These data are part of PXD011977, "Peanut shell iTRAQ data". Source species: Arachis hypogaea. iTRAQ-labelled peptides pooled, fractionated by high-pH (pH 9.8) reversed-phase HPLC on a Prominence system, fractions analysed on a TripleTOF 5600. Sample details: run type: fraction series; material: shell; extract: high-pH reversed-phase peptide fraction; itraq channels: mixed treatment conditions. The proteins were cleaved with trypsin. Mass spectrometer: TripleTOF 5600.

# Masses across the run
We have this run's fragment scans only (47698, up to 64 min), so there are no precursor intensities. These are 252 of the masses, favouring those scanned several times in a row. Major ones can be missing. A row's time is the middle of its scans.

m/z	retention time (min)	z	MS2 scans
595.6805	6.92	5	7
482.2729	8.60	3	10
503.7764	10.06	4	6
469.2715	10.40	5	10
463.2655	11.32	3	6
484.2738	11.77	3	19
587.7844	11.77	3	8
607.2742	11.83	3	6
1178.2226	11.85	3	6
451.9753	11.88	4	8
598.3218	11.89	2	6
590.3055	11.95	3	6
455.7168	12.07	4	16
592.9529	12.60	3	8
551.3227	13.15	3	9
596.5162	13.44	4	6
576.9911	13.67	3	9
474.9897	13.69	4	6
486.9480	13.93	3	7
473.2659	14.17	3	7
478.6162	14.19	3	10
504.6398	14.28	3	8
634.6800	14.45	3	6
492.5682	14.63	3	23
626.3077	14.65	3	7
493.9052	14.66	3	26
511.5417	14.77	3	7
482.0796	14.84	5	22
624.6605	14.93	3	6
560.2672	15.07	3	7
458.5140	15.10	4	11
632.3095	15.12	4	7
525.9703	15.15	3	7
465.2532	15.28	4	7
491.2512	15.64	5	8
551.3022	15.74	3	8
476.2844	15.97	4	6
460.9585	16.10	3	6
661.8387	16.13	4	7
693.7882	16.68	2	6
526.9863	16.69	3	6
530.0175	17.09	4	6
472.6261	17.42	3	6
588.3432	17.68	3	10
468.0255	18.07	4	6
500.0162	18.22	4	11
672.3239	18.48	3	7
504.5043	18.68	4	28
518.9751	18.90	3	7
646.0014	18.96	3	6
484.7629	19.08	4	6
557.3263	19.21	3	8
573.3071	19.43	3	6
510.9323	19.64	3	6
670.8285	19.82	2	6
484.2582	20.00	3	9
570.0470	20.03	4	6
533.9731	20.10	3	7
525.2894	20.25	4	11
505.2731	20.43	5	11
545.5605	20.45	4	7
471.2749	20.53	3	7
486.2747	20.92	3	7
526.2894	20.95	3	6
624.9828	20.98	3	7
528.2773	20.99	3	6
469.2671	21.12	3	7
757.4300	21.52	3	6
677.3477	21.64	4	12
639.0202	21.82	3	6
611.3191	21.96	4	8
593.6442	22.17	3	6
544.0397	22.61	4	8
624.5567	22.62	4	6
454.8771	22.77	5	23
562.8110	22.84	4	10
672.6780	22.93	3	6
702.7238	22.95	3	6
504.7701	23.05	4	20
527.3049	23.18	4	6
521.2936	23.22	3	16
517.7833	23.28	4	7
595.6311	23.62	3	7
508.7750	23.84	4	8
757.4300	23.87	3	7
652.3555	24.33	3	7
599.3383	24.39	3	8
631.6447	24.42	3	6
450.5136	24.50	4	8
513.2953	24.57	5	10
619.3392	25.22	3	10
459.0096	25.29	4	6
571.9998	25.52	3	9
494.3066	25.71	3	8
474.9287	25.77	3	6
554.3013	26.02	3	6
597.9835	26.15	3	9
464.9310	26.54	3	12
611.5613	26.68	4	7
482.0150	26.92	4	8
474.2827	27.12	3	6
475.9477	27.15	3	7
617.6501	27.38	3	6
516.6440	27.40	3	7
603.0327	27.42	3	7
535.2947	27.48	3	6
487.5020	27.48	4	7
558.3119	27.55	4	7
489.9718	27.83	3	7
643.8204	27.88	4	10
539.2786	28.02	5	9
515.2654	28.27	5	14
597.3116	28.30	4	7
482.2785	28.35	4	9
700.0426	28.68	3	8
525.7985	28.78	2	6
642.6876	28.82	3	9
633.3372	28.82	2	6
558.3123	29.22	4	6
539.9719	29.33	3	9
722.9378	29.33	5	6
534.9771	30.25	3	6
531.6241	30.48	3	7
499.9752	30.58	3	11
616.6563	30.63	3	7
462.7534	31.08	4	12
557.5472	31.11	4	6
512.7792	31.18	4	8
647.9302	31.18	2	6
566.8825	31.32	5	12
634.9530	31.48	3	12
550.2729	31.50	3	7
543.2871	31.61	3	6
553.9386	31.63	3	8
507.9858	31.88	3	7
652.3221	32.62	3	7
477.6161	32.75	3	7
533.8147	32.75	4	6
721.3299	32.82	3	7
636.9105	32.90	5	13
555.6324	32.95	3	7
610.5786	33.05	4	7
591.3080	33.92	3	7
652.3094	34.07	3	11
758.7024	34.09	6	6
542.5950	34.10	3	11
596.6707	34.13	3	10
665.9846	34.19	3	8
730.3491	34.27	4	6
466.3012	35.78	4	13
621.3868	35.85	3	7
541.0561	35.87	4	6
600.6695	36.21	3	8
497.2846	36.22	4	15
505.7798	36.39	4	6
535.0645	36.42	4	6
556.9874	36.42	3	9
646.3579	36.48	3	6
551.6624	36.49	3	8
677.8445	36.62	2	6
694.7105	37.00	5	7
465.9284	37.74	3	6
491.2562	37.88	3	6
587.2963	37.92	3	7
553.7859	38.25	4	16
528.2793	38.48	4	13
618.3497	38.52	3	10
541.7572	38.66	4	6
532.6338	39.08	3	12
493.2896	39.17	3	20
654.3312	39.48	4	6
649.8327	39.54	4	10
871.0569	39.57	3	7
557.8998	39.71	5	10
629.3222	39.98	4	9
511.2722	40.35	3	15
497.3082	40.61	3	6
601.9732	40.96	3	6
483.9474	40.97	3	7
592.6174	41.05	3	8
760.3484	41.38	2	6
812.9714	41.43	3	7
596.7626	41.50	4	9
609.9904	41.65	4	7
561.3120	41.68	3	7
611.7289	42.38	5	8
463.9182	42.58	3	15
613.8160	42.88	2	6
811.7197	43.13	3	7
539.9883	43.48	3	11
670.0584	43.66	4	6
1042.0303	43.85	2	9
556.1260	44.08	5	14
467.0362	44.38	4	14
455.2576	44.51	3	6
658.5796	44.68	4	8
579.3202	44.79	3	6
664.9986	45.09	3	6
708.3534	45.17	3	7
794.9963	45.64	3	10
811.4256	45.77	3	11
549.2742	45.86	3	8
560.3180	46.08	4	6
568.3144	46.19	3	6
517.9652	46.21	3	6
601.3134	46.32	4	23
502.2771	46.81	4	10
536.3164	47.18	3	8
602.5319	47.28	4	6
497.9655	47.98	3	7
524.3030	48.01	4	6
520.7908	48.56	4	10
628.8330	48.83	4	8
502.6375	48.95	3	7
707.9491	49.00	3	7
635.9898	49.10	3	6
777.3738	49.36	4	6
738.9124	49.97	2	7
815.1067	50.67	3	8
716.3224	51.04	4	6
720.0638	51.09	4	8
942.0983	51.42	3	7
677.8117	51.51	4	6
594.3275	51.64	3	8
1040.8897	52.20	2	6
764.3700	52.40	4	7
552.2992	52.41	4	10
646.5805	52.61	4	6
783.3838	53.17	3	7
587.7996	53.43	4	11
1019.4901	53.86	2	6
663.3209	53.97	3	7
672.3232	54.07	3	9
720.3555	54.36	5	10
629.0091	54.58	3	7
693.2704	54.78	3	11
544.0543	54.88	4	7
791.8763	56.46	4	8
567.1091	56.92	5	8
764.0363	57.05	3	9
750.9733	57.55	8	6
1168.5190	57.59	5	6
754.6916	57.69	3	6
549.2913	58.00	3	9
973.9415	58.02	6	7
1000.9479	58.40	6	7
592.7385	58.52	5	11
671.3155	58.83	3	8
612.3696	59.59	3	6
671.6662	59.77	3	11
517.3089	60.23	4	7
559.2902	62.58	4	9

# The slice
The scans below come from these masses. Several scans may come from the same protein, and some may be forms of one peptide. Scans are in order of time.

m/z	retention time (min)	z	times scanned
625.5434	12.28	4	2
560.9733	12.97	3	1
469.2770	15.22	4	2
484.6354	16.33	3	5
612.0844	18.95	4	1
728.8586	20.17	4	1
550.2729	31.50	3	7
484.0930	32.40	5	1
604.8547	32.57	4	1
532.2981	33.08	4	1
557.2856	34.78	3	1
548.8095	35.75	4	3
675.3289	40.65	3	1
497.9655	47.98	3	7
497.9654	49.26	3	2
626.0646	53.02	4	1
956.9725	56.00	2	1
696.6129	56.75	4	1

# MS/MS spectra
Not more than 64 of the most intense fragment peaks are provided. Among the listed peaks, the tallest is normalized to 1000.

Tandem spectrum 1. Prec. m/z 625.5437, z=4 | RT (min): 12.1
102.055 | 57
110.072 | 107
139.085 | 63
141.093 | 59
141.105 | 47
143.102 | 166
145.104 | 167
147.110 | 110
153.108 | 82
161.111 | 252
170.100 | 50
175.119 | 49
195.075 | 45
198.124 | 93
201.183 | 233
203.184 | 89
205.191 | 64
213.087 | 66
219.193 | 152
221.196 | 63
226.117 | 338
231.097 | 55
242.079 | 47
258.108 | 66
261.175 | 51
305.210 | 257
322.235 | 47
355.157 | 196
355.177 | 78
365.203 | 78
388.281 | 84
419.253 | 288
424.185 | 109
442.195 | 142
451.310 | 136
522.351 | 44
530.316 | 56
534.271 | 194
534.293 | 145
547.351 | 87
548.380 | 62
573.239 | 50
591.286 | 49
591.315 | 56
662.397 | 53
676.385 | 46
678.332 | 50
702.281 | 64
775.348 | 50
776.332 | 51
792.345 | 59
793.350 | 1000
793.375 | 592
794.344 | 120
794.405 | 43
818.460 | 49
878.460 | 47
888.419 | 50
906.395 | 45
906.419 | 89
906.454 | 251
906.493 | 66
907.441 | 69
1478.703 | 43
Peptide call: (+304.21)-NDGSDIPQESMETENK(+304.21)P (prob. 99%)
Source protein: Heat shock 70 kDa protein (Ahy_B09g094800, A0A444XCH2)
Peak labels: imm E (102.055), b1 (419.253), int(PQES) (442.195), b2 (534.293), y2 (548.380), int(PQESM) (573.239), b3 (591.315), b4 (678.332), int(PQESME) (702.281), b5-H2O (775.348), b5-NH3 (776.332), b5 (793.375), a6 (878.460), b6 (906.454), b11 (1478.703)

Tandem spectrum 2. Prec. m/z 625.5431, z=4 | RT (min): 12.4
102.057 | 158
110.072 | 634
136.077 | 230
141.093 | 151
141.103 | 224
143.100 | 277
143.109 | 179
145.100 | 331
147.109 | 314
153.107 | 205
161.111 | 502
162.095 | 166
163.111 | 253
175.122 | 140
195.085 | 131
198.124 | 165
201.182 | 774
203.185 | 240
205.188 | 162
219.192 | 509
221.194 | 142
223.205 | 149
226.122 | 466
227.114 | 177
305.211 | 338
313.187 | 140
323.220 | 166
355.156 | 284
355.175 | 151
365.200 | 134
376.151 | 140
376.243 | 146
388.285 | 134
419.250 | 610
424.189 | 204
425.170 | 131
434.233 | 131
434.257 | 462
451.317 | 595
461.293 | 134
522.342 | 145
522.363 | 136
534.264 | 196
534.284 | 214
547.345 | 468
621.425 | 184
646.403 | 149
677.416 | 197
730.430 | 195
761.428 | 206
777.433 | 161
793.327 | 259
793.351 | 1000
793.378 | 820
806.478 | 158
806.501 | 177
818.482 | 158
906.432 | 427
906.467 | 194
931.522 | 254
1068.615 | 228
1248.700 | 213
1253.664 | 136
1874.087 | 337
Peptide call: (+304.21)-NDGSDIPQESMETENK(+304.21)P (prob. 90%)
Source protein: Heat shock 70 kDa protein (Ahy_B09g094800, A0A444XCH2)
Peak labels: imm E (102.057), tag ion (305.211), b1 (419.250), b2 (534.284), b5 (793.351), b6 (906.432)
Another precursor seems to contribute: (+304.21)-EIVDGIHGQVAK(+304.21)/3 at m/z 625.35, with y1 (451.317), y2 (522.363), b2 (547.345), y3 (621.425), b3 (646.403), b4 (761.428), y5 (806.501), b9 (1253.664)

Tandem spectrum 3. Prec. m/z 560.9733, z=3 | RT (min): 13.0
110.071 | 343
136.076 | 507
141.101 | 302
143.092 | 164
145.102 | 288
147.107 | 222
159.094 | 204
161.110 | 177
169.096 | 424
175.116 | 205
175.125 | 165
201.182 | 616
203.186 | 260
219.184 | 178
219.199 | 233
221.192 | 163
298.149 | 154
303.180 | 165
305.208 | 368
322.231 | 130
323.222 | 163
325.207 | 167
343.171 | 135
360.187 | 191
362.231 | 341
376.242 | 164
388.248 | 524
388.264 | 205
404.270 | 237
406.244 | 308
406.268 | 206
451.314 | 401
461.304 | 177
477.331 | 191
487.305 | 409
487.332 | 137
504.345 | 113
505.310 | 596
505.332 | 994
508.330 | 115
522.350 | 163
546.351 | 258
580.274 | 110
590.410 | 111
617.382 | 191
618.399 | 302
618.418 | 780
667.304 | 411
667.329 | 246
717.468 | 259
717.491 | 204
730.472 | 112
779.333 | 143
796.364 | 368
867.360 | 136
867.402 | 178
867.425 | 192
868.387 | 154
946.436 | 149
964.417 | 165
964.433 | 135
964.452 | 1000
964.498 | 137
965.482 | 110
Peptide call: (+304.21)-TVIVPAESGYGQR (prob. 99%)
Source protein: peptidylprolyl isomerase (Ahy_Scaffold1g107310, A0A444WVD6)
Peak labels: imm Y (136.076), y1 (175.116), y2 (303.180), y3-NH3 (343.171), b1 (406.268), a2 (477.331), b2-H2O (487.332), b2 (505.332), y5 (580.274), a3 (590.410), b3 (618.418), y6 (667.304), b4 (717.491), y7-NH3 (779.333), y7 (796.364), y8 (867.402), y9-H2O (946.436), y9 (964.452)

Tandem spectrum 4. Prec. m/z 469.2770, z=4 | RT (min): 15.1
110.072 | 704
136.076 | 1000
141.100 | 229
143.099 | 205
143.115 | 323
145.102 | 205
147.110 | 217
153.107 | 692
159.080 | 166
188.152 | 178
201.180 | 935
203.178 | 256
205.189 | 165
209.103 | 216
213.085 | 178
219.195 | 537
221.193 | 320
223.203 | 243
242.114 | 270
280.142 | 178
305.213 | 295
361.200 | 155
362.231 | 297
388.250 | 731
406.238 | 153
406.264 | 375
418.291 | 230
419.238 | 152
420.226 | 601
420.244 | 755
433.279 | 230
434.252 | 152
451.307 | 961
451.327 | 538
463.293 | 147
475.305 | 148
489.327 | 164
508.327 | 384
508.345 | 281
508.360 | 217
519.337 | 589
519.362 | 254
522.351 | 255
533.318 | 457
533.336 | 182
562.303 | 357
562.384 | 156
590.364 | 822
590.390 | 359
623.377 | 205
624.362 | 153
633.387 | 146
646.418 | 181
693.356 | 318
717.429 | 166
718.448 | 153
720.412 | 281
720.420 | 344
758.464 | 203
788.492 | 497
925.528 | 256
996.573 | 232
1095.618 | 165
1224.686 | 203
Peptide call: (+304.21)-DILAAHAVEQAK(+304.21) (prob. 99%)
Source protein: ABC transporter domain-containing protein (Ahy_B01g054655, A0A445AU38)
Peak labels: imm H (110.072), int(AAH) (280.142), tag ion (305.213), b1 (420.244), y1 (451.327), y2 (522.351), b2 (533.318), y3-NH3 (633.387), b3 (646.418), b4 (717.429), b5 (788.492), b6 (925.528), b7 (996.573), b8 (1095.618), b9 (1224.686)

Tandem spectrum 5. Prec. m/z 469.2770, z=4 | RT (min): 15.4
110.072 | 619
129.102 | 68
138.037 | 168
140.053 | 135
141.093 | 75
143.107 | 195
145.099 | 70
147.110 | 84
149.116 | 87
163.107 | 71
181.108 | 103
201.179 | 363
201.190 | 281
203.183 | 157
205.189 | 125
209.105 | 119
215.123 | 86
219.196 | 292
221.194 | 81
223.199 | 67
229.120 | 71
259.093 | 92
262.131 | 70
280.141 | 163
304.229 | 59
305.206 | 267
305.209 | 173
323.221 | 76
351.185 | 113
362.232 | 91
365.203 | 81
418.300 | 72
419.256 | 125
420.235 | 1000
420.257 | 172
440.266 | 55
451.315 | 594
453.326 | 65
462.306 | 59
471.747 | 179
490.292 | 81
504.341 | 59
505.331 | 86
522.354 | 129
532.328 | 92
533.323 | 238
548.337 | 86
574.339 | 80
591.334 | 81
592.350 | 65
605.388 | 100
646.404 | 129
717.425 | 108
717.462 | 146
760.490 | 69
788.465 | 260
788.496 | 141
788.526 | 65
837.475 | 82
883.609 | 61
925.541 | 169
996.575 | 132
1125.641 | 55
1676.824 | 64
Same precursor as scan 4 and at about the same time. The peaks in common include scan 4's b1, b2, b3, b5, b6, b7, y1 and y2.
Peptide call: (+304.21)-DILAAHAVEQAK(+304.21) (prob. 99%)
Source protein: ABC transporter domain-containing protein (Ahy_B01g054655, A0A445AU38)
Peak labels: imm H (110.072), int(AAH) (280.141), tag ion (305.209), b1 (420.235), y1 (451.315), y2-H2O (504.341), a2 (505.331), y2 (522.354), b2 (533.323), b8 2+ (548.337), b3 (646.404), b4 (717.462), a5 (760.490), b5 (788.496), b6 (925.541), b7 (996.575)

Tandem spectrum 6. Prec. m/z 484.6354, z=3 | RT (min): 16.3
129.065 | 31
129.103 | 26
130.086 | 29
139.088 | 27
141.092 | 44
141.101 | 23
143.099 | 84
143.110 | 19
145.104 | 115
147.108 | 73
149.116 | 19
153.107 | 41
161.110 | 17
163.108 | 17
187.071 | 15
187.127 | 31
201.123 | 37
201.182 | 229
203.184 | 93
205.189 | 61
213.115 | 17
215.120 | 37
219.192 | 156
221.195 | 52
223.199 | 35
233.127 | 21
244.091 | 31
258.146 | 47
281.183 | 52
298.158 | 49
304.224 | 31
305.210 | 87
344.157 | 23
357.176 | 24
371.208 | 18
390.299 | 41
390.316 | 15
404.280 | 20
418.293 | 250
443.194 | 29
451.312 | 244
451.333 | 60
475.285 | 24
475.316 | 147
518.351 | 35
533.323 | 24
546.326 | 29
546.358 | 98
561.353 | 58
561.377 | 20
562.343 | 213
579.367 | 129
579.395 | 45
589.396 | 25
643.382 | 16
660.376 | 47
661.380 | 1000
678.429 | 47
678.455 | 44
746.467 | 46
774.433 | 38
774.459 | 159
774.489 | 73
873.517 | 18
Peptide call: (+304.21)-LGADIVQK(+304.21) (prob. 99%)
Source protein: RuBisCO large subunit-binding protein subunit alpha (Ahy_A03g016918, A0A445E4X3)
Peak labels: int(GA) (129.065), int(AD) (187.071), int(GAD) (244.091), tag ion (305.210), int(GADI) (357.176), a1 (390.299), b1 (418.293), y1 (451.312), b2 (475.316), a3 (518.351), b3 (546.358), y2-H2O (561.353), y2-NH3 (562.343), y2 (579.367), b4-H2O (643.382), b4 (661.380), y3 (678.455), a5 (746.467), b5 (774.459), y4-NH3 (774.489), b6 (873.517)

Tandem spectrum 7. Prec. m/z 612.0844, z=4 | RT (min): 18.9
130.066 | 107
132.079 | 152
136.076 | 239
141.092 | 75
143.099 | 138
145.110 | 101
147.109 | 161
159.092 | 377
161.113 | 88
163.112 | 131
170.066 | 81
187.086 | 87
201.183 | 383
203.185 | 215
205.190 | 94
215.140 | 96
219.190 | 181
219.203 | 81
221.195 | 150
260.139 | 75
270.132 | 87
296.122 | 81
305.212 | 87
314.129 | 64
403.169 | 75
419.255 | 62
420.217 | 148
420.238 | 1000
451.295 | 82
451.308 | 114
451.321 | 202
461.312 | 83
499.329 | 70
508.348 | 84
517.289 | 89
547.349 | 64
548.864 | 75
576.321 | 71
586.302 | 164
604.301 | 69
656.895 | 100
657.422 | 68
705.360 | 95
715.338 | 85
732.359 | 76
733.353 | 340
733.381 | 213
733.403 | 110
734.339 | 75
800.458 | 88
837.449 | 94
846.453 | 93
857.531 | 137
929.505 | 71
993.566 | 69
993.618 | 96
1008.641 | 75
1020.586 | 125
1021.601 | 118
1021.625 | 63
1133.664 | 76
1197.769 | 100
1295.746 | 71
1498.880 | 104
Peptide call: (+304.21)-DPSEITWDTVNK(+304.21)K(+304.21) (prob. 99%)
Source protein: Eukaryotic translation initiation factor 3 subunit C (Ahy_A06g030744, A0A445CX85)
Peak labels: imm W (159.092), int(PSE-H2O) (296.122), tag ion (305.212), int(PSE) (314.129), b1 (420.238), y1 (451.321), y3 2+ (499.329), b2 (517.289), y4 2+ (548.864), a3 (576.321), b3-H2O (586.302), b3 (604.301), y6 2+ (656.895), a4 (705.360), b4-H2O (715.338), b4 (733.381), y8 2+ (800.458), b5 (846.453), b6-H2O (929.505), y5 (1197.769), y6-NH3 (1295.746), y7 (1498.880)

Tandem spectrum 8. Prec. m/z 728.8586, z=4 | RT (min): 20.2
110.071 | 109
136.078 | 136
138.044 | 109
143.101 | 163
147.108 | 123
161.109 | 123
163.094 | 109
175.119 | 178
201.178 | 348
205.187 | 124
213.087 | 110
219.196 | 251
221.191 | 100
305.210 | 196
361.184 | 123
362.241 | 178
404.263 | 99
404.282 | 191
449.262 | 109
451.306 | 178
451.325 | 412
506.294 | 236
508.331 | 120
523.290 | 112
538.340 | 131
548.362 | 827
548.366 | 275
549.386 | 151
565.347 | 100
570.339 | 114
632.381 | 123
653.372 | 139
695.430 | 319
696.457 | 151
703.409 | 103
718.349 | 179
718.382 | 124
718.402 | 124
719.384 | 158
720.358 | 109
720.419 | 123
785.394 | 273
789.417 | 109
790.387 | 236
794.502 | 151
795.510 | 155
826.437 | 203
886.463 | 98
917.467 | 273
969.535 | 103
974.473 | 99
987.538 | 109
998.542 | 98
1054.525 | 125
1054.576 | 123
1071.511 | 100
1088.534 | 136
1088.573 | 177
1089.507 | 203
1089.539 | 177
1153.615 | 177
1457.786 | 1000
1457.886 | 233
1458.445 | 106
Peptide call: (+304.21)-GSGPDAQGNIGSDN(+0.98)QQSSLVFPK(+304.21) (prob. 30%) or (+304.21)-GSGPDAQGNIGSDNQQSSLVFPK(+304.21) at M+1 (prob. 30%) or (+304.21)-GSGPDAQGN(+0.98)IGSDNQQSSLVFPK(+304.21) (prob. 15%) or (+304.21)-GSGPDAQGNIGSDNQQ(+0.98)SSLVFPK(+304.21) (prob. 10%)
Source protein: Heat shock 70 kDa protein (Ahy_B09g094800, A0A444XCH2)
Peak labels under the best match: tag ion (305.210), b1 (362.241), b2 (449.262), y1 (451.325), b3 (506.294), y2 (548.366), y3 (695.430), b5 (718.382), y10-NH3 2+ (718.402), b6 (789.417), y4 (794.502), y4 13C (795.510), b7 (917.467), b8 (974.473), y16 2+ (998.542), b9-NH3 (1071.511), b9 (1088.534), y18-NH3 2+ (1089.539)

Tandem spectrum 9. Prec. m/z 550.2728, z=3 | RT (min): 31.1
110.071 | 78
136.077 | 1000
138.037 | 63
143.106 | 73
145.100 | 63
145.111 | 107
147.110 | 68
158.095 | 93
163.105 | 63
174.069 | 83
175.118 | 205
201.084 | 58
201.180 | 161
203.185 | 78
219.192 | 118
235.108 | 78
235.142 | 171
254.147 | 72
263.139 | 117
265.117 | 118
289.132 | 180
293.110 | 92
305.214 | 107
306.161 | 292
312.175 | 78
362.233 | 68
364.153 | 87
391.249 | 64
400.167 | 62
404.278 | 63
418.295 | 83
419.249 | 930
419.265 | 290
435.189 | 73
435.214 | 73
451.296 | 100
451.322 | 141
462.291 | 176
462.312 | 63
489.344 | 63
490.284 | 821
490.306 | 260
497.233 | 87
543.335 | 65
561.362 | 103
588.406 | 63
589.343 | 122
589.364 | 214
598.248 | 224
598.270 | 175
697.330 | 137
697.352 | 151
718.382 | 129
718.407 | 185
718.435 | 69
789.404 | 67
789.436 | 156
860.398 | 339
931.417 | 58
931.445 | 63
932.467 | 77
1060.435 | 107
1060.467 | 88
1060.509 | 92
Peptide call: (+304.21)-NAVEAYVYEMR (prob. 99%)
Source protein: Heat shock 70 kDa protein (Ahy_B09g094800, A0A444XCH2)
Peak labels: imm Y (136.077), y1-NH3 (158.095), y1 (175.118), int(EA) (201.084), int(AY) (235.108), int(YV-CO) (235.142), int(YV) (263.139), int(YE-CO) (265.117), y2-NH3 (289.132), int(YE) (293.110), tag ion (305.214), y2 (306.161), int(EAY) (364.153), a1 (391.249), b1 (419.249), y3 (435.214), a2 (462.291), b2 (490.284), int(AYVY) (497.233), a3 (561.362), b3 (589.364), y4 (598.270), y5 (697.330), b4 (718.407), b5 (789.436), y6 (860.398), y7 (931.445), y8 (1060.467)

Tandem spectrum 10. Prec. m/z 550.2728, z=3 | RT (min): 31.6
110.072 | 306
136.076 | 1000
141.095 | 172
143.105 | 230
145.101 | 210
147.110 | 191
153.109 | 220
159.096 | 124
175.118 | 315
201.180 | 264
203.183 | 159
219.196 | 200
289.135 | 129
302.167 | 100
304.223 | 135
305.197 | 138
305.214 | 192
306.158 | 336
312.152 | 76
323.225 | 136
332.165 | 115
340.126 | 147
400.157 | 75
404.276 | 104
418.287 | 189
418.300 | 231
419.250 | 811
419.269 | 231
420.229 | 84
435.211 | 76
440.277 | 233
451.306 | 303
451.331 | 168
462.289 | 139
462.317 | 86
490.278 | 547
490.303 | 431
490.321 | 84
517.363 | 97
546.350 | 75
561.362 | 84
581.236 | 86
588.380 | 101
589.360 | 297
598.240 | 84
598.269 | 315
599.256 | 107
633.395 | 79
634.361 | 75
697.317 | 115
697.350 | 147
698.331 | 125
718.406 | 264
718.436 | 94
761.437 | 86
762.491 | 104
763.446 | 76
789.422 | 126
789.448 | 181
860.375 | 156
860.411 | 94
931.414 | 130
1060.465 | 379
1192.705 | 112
The same precursor as scan 9. Shared peaks include scan 9's b4, b5, y1, y2, y3, y4, y6 and y8.
Peptide call: (+304.21)-NAVEAYVYEMR (prob. 99%)
Source protein: Heat shock 70 kDa protein (Ahy_B09g094800, A0A444XCH2)
Peak labels: imm Y (136.076), y1 (175.118), y2-NH3 (289.135), tag ion (305.214), y2 (306.158), b1 (419.250), y3 (435.211), a2 (462.289), b2 (490.303), a3 (561.362), y4-NH3 (581.236), b3 (589.360), y4 (598.269), y5 (697.350), b4 (718.406), b5 (789.448), y6 (860.411), y7 (931.414), y8 (1060.465)

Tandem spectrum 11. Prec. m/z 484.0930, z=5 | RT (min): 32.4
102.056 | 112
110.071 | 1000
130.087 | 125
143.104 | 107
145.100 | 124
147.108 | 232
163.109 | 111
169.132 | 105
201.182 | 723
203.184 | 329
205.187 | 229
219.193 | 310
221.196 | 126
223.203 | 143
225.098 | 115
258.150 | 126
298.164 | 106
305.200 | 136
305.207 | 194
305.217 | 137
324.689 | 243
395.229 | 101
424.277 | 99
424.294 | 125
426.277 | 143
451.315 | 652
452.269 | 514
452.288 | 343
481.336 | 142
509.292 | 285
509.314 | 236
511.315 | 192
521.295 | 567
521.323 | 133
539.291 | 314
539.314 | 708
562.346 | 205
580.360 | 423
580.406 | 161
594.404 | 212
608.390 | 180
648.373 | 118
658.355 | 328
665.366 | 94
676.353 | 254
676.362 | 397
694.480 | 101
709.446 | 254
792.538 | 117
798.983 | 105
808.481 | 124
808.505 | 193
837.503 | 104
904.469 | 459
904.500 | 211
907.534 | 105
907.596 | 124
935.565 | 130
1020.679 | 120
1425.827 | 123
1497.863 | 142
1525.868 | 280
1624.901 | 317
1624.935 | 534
Peptide call: (+304.21)-FSHLDLVGRPVVVLEK(+304.21) (prob. 99%)
Source protein: Dolichyl-diphosphooligosaccharide--protein glycosyltransferase subunit 1 (Ahy_A07g034914, A0A445CDB6)
Peak labels: imm E (102.056), imm H (110.071), int(SH) (225.098), tag ion (305.207), b4 2+ (395.229), a1 (424.294), int(LVGR) (426.277), y1 (451.315), b1 (452.288), b6 2+ (509.292), a2 (511.315), b2-H2O (521.295), b2 (539.314), y2-H2O (562.346), y2 (580.360), a3 (648.373), b3-H2O (658.355), b9 2+ (665.366), b3 (676.362), y4 (792.538), b5 (904.469), a11 (1497.863), b11 (1525.868), b12 (1624.935)

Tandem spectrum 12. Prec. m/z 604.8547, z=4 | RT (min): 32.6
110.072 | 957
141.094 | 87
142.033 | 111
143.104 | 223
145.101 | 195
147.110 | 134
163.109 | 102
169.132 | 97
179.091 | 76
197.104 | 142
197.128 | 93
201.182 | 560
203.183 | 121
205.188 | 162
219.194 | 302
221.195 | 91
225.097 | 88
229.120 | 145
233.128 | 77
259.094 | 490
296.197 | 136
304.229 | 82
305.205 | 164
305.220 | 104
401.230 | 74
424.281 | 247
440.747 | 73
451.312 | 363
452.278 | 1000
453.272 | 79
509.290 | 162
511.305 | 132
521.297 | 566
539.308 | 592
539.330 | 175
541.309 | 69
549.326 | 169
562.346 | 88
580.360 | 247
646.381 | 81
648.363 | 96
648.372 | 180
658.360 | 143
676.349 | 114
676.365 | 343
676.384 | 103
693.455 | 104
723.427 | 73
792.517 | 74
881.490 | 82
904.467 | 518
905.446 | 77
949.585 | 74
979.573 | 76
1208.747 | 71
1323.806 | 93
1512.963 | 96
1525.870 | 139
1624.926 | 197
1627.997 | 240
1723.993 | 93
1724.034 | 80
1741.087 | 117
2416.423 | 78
Same neutral mass as scan 11, in a different charge state and at about the same time. The peaks in common include that scan's b2, b3, b5, b6 2+, b11, b12, y1 and y2.
Peptide call: (+304.21)-FSHLDLVGRPVVVLEK(+304.21) (prob. 99%)
Source protein: Dolichyl-diphosphooligosaccharide--protein glycosyltransferase subunit 1 (Ahy_A07g034914, A0A445CDB6)
Peak labels: imm H (110.072), int(PV-CO) (169.132), int(SH-CO) (197.104), int(PV) (197.128), int(SH) (225.097), int(LD) (229.120), int(PVV) (296.197), a1 (424.281), y1 (451.312), b1 (452.278), b6 2+ (509.290), a2 (511.305), b2-H2O (521.297), b2 (539.308), y2-H2O (562.346), y2 (580.360), a3 (648.372), b3-H2O (658.360), b3 (676.365), y3 (693.455), y4 (792.517), b5 (904.467), y11 (1512.963), b11 (1525.870), b12 (1624.926), y12 (1627.997), b13 (1724.034), y13 (1741.087), parent (2416.423)

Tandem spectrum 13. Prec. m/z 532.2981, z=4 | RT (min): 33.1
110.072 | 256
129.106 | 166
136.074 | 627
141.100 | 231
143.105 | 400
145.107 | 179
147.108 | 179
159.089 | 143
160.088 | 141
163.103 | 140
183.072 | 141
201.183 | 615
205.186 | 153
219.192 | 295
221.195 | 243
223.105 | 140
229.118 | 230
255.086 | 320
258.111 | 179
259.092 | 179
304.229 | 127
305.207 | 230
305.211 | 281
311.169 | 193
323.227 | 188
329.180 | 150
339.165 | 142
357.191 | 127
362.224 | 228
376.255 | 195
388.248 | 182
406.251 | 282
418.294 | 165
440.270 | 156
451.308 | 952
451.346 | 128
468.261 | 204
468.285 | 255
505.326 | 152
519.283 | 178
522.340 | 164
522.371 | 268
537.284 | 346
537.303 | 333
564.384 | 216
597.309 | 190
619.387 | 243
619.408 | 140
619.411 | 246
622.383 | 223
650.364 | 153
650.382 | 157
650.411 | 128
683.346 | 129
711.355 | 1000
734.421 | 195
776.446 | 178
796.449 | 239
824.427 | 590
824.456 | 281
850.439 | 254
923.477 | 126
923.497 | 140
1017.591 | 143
Peptide call: (+304.21)-YENLVEAGVIDPAK(+304.21) (prob. 99%)
Source protein: RuBisCO large subunit-binding protein subunit alpha (Ahy_A03g016918, A0A445E4X3)
Peak labels: imm Y (136.074), tag ion (305.207), a1 (440.270), y1 (451.308), b1 (468.285), y2-NH3 (505.326), y2 (522.340), b2 (597.309), y3 (619.408), a3 (683.346), b3 (711.355), y4 (734.421), a4 (796.449), b4 (824.456), b5 (923.497)

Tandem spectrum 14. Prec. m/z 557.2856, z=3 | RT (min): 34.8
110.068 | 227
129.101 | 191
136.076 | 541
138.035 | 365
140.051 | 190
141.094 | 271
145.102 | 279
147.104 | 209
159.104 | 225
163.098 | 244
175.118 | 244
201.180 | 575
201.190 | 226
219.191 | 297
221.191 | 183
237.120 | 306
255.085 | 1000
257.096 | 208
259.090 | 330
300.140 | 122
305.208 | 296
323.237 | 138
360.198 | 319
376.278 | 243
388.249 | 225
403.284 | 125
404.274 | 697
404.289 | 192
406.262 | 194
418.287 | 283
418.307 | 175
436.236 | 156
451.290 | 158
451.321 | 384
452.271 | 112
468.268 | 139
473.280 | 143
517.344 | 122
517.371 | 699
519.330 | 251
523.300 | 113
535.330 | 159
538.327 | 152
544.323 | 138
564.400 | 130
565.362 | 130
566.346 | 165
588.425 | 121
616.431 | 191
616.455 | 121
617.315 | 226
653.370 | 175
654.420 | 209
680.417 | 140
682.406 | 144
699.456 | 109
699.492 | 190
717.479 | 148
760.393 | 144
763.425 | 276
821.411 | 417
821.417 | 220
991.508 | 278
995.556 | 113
Peptide call: (+304.21)-LFN(+0.98)ETSEALGGAR (prob. 55%) or (+304.21)-LFNETSEALGGAR at M+1 (prob. 30%)
A deamidated peptide is hard to tell from a heavier isotope of the unmodified one.
Source protein: Sec16 Sec23-binding domain-containing protein (Ahy_A03g016018, A0A445E1Z9)
Peak labels under the best match: y1 (175.118), tag ion (305.208), y4 (360.198), y5 (473.280), y6 (544.323), b2 (565.362), y8 (760.393)

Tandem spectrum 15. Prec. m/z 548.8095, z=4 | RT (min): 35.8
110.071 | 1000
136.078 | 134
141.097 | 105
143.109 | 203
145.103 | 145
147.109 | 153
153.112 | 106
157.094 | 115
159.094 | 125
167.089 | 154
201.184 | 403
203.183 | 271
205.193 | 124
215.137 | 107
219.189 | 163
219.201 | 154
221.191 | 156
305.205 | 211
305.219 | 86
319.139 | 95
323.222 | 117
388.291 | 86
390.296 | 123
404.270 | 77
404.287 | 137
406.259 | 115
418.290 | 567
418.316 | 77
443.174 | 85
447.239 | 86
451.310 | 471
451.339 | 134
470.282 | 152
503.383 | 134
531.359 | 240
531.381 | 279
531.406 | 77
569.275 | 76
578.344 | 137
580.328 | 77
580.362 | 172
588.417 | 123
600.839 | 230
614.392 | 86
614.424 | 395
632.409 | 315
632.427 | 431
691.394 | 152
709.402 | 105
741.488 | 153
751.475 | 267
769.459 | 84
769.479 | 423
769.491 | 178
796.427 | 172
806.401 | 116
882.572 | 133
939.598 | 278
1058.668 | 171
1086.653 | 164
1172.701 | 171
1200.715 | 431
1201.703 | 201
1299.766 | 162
Peptide call: (+304.21)-LLTHLGFNVPSEEK(+304.21) (prob. 99%)
Source protein: Sec16 Sec23-binding domain-containing protein (Ahy_A03g016018, A0A445E1Z9)
Peak labels: imm H (110.071), int(LT) (215.137), int(GFN) (319.139), a1 (390.296), b1 (418.290), int(PSEE) (443.174), y5 2+ (447.239), y1 (451.310), b6 2+ (470.282), a2 (503.383), b2 (531.381), y2 (580.362), b8 2+ (600.839), b3-H2O (614.424), b3 (632.427), y3-H2O (691.394), y3 (709.402), a4 (741.488), b4-H2O (751.475), b4 (769.491), y4 (796.427), b5 (882.572), b6 (939.598), a7 (1058.668), b7 (1086.653), a8 (1172.701), b8 (1200.715), b8 13C (1201.703), b9 (1299.766)

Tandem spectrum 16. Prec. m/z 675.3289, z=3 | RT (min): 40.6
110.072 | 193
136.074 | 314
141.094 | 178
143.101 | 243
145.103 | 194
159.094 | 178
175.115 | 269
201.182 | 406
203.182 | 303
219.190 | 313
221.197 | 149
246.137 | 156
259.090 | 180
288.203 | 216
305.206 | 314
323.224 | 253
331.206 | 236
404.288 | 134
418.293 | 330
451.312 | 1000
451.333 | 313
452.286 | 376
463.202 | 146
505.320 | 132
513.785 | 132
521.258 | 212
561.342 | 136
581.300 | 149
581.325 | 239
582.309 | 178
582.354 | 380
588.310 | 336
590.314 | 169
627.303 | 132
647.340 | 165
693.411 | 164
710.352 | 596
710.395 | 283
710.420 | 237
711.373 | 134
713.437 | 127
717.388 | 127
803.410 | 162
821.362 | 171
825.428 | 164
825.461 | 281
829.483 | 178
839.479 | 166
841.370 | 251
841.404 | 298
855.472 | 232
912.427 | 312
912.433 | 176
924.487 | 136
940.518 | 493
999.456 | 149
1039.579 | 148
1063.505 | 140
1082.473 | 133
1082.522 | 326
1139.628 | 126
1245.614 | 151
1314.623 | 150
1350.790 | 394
Peptide call: (+304.21)-FEEMASTVDQMK(+304.21) (prob. 99%)
Source protein: Eukaryotic translation initiation factor 3 subunit C (Ahy_A06g030744, A0A445CX85)
Peak labels: tag ion (305.206), y1 (451.312), b1 (452.286), b2 (581.325), y2 (582.354), y3-NH3 (693.411), b3 (710.352), y3 (710.420), y4 (825.428), b4 (841.404), b5 (912.433), y5 (924.487), b6 (999.456), b7-H2O (1082.522), b9 (1314.623)

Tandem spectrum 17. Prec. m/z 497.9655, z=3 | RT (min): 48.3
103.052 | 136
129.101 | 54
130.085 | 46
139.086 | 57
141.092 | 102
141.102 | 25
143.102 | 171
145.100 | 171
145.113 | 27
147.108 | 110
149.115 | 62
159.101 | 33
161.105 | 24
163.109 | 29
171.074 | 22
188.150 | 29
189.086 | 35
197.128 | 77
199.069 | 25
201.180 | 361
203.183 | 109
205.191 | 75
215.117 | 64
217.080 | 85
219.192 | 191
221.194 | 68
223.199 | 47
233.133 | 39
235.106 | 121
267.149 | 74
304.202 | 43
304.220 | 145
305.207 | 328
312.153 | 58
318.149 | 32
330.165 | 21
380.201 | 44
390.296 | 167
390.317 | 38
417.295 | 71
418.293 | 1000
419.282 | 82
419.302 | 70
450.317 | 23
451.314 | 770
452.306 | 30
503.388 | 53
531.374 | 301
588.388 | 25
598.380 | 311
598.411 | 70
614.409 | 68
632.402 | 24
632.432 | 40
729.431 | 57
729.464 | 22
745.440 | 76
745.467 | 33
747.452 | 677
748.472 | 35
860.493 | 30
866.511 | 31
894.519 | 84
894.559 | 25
Peptide call: (+304.21)-ILTDFFK(+304.21) (prob. 99%)
Source protein: Heat shock 70 kDa protein (Ahy_B09g094800, A0A444XCH2)
Peak labels: int(TD-CO) (189.086), int(TD-H2O) (199.069), int(TD) (217.080), tag ion (305.207), int(LTD-H2O) (312.153), int(LTD) (330.165), a1 (390.296), b1 (418.293), b1 13C (419.302), y1 (451.314), a2 (503.388), b2 (531.374), y2 (598.380), b3-H2O (614.409), b3 (632.432), b4-H2O (729.431), y3 (745.467), b4 (747.452), y4 (860.493), b5 (894.519)

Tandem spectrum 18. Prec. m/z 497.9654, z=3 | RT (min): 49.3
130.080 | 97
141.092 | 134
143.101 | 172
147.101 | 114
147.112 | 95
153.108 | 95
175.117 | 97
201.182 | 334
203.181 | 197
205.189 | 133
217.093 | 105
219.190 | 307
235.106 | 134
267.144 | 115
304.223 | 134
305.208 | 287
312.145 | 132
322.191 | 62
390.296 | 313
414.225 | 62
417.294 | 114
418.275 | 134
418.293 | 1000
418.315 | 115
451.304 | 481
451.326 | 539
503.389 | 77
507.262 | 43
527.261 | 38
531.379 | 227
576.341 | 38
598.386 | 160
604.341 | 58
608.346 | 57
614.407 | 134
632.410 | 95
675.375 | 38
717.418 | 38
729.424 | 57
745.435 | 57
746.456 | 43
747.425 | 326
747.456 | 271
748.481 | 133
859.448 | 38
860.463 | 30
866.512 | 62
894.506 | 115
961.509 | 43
Same precursor as scan 17. Shared peaks include that scan's b1, b2, b4, b5, y1 and y2.
Peptide call: (+304.21)-ILTDFFK(+304.21) (prob. 99%)
Source protein: Heat shock 70 kDa protein (Ahy_B09g094800, A0A444XCH2)
Peak labels: tag ion (305.208), a1 (390.296), b1 (418.293), y1 (451.326), a2 (503.389), b2 (531.379), y2 (598.386), b3-H2O (614.407), b3 (632.410), b4-H2O (729.424), y3 (745.435), b4 (747.456), y4 (860.463), a5 (866.512), b5 (894.506), y5 (961.509)

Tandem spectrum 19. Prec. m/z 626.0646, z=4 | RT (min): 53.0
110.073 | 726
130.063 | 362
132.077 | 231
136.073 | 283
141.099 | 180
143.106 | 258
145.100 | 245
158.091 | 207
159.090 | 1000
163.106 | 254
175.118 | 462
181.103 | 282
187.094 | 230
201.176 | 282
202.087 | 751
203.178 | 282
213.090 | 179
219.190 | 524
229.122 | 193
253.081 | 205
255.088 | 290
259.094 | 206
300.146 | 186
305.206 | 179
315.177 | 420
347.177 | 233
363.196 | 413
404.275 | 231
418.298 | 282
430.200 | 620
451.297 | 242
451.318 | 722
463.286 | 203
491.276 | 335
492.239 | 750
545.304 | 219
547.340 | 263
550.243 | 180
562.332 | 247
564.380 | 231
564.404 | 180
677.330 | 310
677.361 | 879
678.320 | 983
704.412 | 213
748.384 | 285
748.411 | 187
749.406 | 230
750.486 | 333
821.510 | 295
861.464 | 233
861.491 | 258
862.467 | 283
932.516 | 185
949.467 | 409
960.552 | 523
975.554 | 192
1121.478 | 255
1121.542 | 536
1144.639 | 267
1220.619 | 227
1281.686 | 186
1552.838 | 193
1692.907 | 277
Peptide call: (+304.21)-WADALVIAHVGN(+0.98)ASLWESTR (prob. 95%)
Source protein: Sec16 Sec23-binding domain-containing protein (Ahy_A03g016018, A0A445E1Z9)
Peak labels: imm H (110.073), y1-NH3 (158.091), imm W (159.090), y1 (175.118), tag ion (305.206), y3 (363.196), a1 (463.286), b1 (491.276), y4 (492.239), b2 (562.332), b3 (677.361), y5 (678.320), b4 (748.384), b5 (861.464), y8 (949.467), b6 (960.552), y10 (1121.542), b8 (1144.639), y11 (1220.619), b9 (1281.686), b12 (1552.838), b14-H2O (1692.907)

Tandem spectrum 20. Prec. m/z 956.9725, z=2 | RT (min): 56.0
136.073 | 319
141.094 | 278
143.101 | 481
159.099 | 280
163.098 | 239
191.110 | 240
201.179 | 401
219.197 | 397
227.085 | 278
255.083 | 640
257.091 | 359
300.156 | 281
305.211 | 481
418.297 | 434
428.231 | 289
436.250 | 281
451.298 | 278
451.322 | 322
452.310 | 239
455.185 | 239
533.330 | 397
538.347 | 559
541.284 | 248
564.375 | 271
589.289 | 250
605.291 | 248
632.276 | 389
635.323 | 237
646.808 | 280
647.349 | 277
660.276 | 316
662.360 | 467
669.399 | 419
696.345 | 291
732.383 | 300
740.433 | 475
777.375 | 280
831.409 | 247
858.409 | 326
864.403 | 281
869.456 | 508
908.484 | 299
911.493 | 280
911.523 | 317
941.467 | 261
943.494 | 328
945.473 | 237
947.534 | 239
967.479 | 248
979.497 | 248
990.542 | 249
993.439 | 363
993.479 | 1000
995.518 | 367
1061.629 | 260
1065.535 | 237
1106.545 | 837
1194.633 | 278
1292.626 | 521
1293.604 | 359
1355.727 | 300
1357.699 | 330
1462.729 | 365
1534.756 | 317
Peptide call: no confident match

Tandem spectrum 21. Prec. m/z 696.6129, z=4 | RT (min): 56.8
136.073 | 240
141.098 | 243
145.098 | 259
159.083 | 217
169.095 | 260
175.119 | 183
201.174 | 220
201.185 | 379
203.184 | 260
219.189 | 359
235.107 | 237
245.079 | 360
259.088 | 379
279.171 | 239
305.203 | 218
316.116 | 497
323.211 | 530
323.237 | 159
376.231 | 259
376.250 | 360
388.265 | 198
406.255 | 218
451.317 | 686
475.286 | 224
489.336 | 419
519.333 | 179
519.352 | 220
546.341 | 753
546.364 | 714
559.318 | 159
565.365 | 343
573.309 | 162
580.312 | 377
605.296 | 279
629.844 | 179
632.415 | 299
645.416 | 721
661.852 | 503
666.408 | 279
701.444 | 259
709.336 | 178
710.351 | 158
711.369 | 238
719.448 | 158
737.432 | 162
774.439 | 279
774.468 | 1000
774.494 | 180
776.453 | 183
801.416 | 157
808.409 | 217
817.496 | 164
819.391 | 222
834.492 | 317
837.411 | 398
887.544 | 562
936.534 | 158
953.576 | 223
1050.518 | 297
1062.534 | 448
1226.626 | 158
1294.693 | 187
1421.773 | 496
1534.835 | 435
Peptide call: (+304.21)-LRDEPM(+15.99)FLVLAQNVQEYLER (prob. 99%)
Source protein: Eukaryotic translation initiation factor 3 subunit C (Ahy_A06g030744, A0A445CX85)
Peak labels: imm Y (136.073), y1 (175.119), y4 (580.312), b7 2+ (605.296), b8 2+ (661.852), y5 (709.336), y5 13C (710.351), b9 2+ (711.369), b4-NH3 (801.416), y6-H2O (819.391), y6 (837.411), y8 (1050.518), b6 (1062.534), b9 (1421.773), b10 (1534.835)

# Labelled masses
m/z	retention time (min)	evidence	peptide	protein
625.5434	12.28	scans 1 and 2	(+304.21)-NDGSDIPQESMETENK(+304.21)P	Heat shock 70 kDa protein (A0A444XCH2)
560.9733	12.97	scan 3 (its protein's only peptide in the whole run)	(+304.21)-TVIVPAESGYGQR	peptidylprolyl isomerase (A0A444WVD6) (rests on one peptide)
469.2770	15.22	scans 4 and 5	(+304.21)-DILAAHAVEQAK(+304.21)	ABC transporter domain-containing protein (A0A445AU38)
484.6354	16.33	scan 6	(+304.21)-LGADIVQK(+304.21)	RuBisCO large subunit-binding protein subunit alpha (A0A445E4X3)
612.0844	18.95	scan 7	(+304.21)-DPSEITWDTVNK(+304.21)K(+304.21)	Eukaryotic translation initiation factor 3 subunit C (A0A445CX85)
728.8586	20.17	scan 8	(+304.21)-GSGPDAQGNIGSDN(+0.98)QQSSLVFPK(+304.21) (modification uncertain)	Heat shock 70 kDa protein (A0A444XCH2)
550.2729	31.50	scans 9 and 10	(+304.21)-NAVEAYVYEMR	Heat shock 70 kDa protein (A0A444XCH2)
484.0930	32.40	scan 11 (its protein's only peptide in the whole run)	(+304.21)-FSHLDLVGRPVVVLEK(+304.21)	Dolichyl-diphosphooligosaccharide--protein glycosyltransferase subunit 1 (A0A445CDB6) (rests on one peptide)
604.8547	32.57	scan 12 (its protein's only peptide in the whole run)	(+304.21)-FSHLDLVGRPVVVLEK(+304.21)	Dolichyl-diphosphooligosaccharide--protein glycosyltransferase subunit 1 (A0A445CDB6) (rests on one peptide)
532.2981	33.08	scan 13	(+304.21)-YENLVEAGVIDPAK(+304.21)	RuBisCO large subunit-binding protein subunit alpha (A0A445E4X3)
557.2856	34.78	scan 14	(+304.21)-LFN(+0.98)ETSEALGGAR (uncertain)	Sec16 Sec23-binding domain-containing protein (A0A445E1Z9)
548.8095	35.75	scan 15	(+304.21)-LLTHLGFNVPSEEK(+304.21)	Sec16 Sec23-binding domain-containing protein (A0A445E1Z9)
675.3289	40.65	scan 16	(+304.21)-FEEMASTVDQMK(+304.21)	Eukaryotic translation initiation factor 3 subunit C (A0A445CX85)
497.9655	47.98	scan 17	(+304.21)-ILTDFFK(+304.21)	Heat shock 70 kDa protein (A0A444XCH2)
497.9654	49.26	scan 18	(+304.21)-ILTDFFK(+304.21)	Heat shock 70 kDa protein (A0A444XCH2)
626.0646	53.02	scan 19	(+304.21)-WADALVIAHVGN(+0.98)ASLWESTR	Sec16 Sec23-binding domain-containing protein (A0A445E1Z9)
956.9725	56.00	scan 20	unknown	-
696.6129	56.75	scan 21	(+304.21)-LRDEPM(+15.99)FLVLAQNVQEYLER	Eukaryotic translation initiation factor 3 subunit C (A0A445CX85)

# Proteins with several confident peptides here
- Scans 1, 2, 8, 9, 10, 17 and 18: 4 peptides of Heat shock 70 kDa protein (Ahy_B09g094800, A0A444XCH2). These scans cover residues 350-356, 405-427, 625-635 and 827-843 of its 843 residues.
- Scans 6 and 13: 2 peptides of RuBisCO large subunit-binding protein subunit alpha (Ahy_A03g016918, A0A445E4X3). These scans cover residues 556-563 and 603-616 of its 658 residues.
- Scans 7, 16 and 21: 3 peptides of Eukaryotic translation initiation factor 3 subunit C (Ahy_A06g030744, A0A445CX85). These scans cover residues 65-76, 243-255 and 395-414 of its 931 residues.
- Scans 14, 15 and 19: 3 peptides of Sec16 Sec23-binding domain-containing protein (Ahy_A03g016018, A0A445E1Z9). These scans cover residues 460-473, 588-607 and 1019-1031 of its 1117 residues.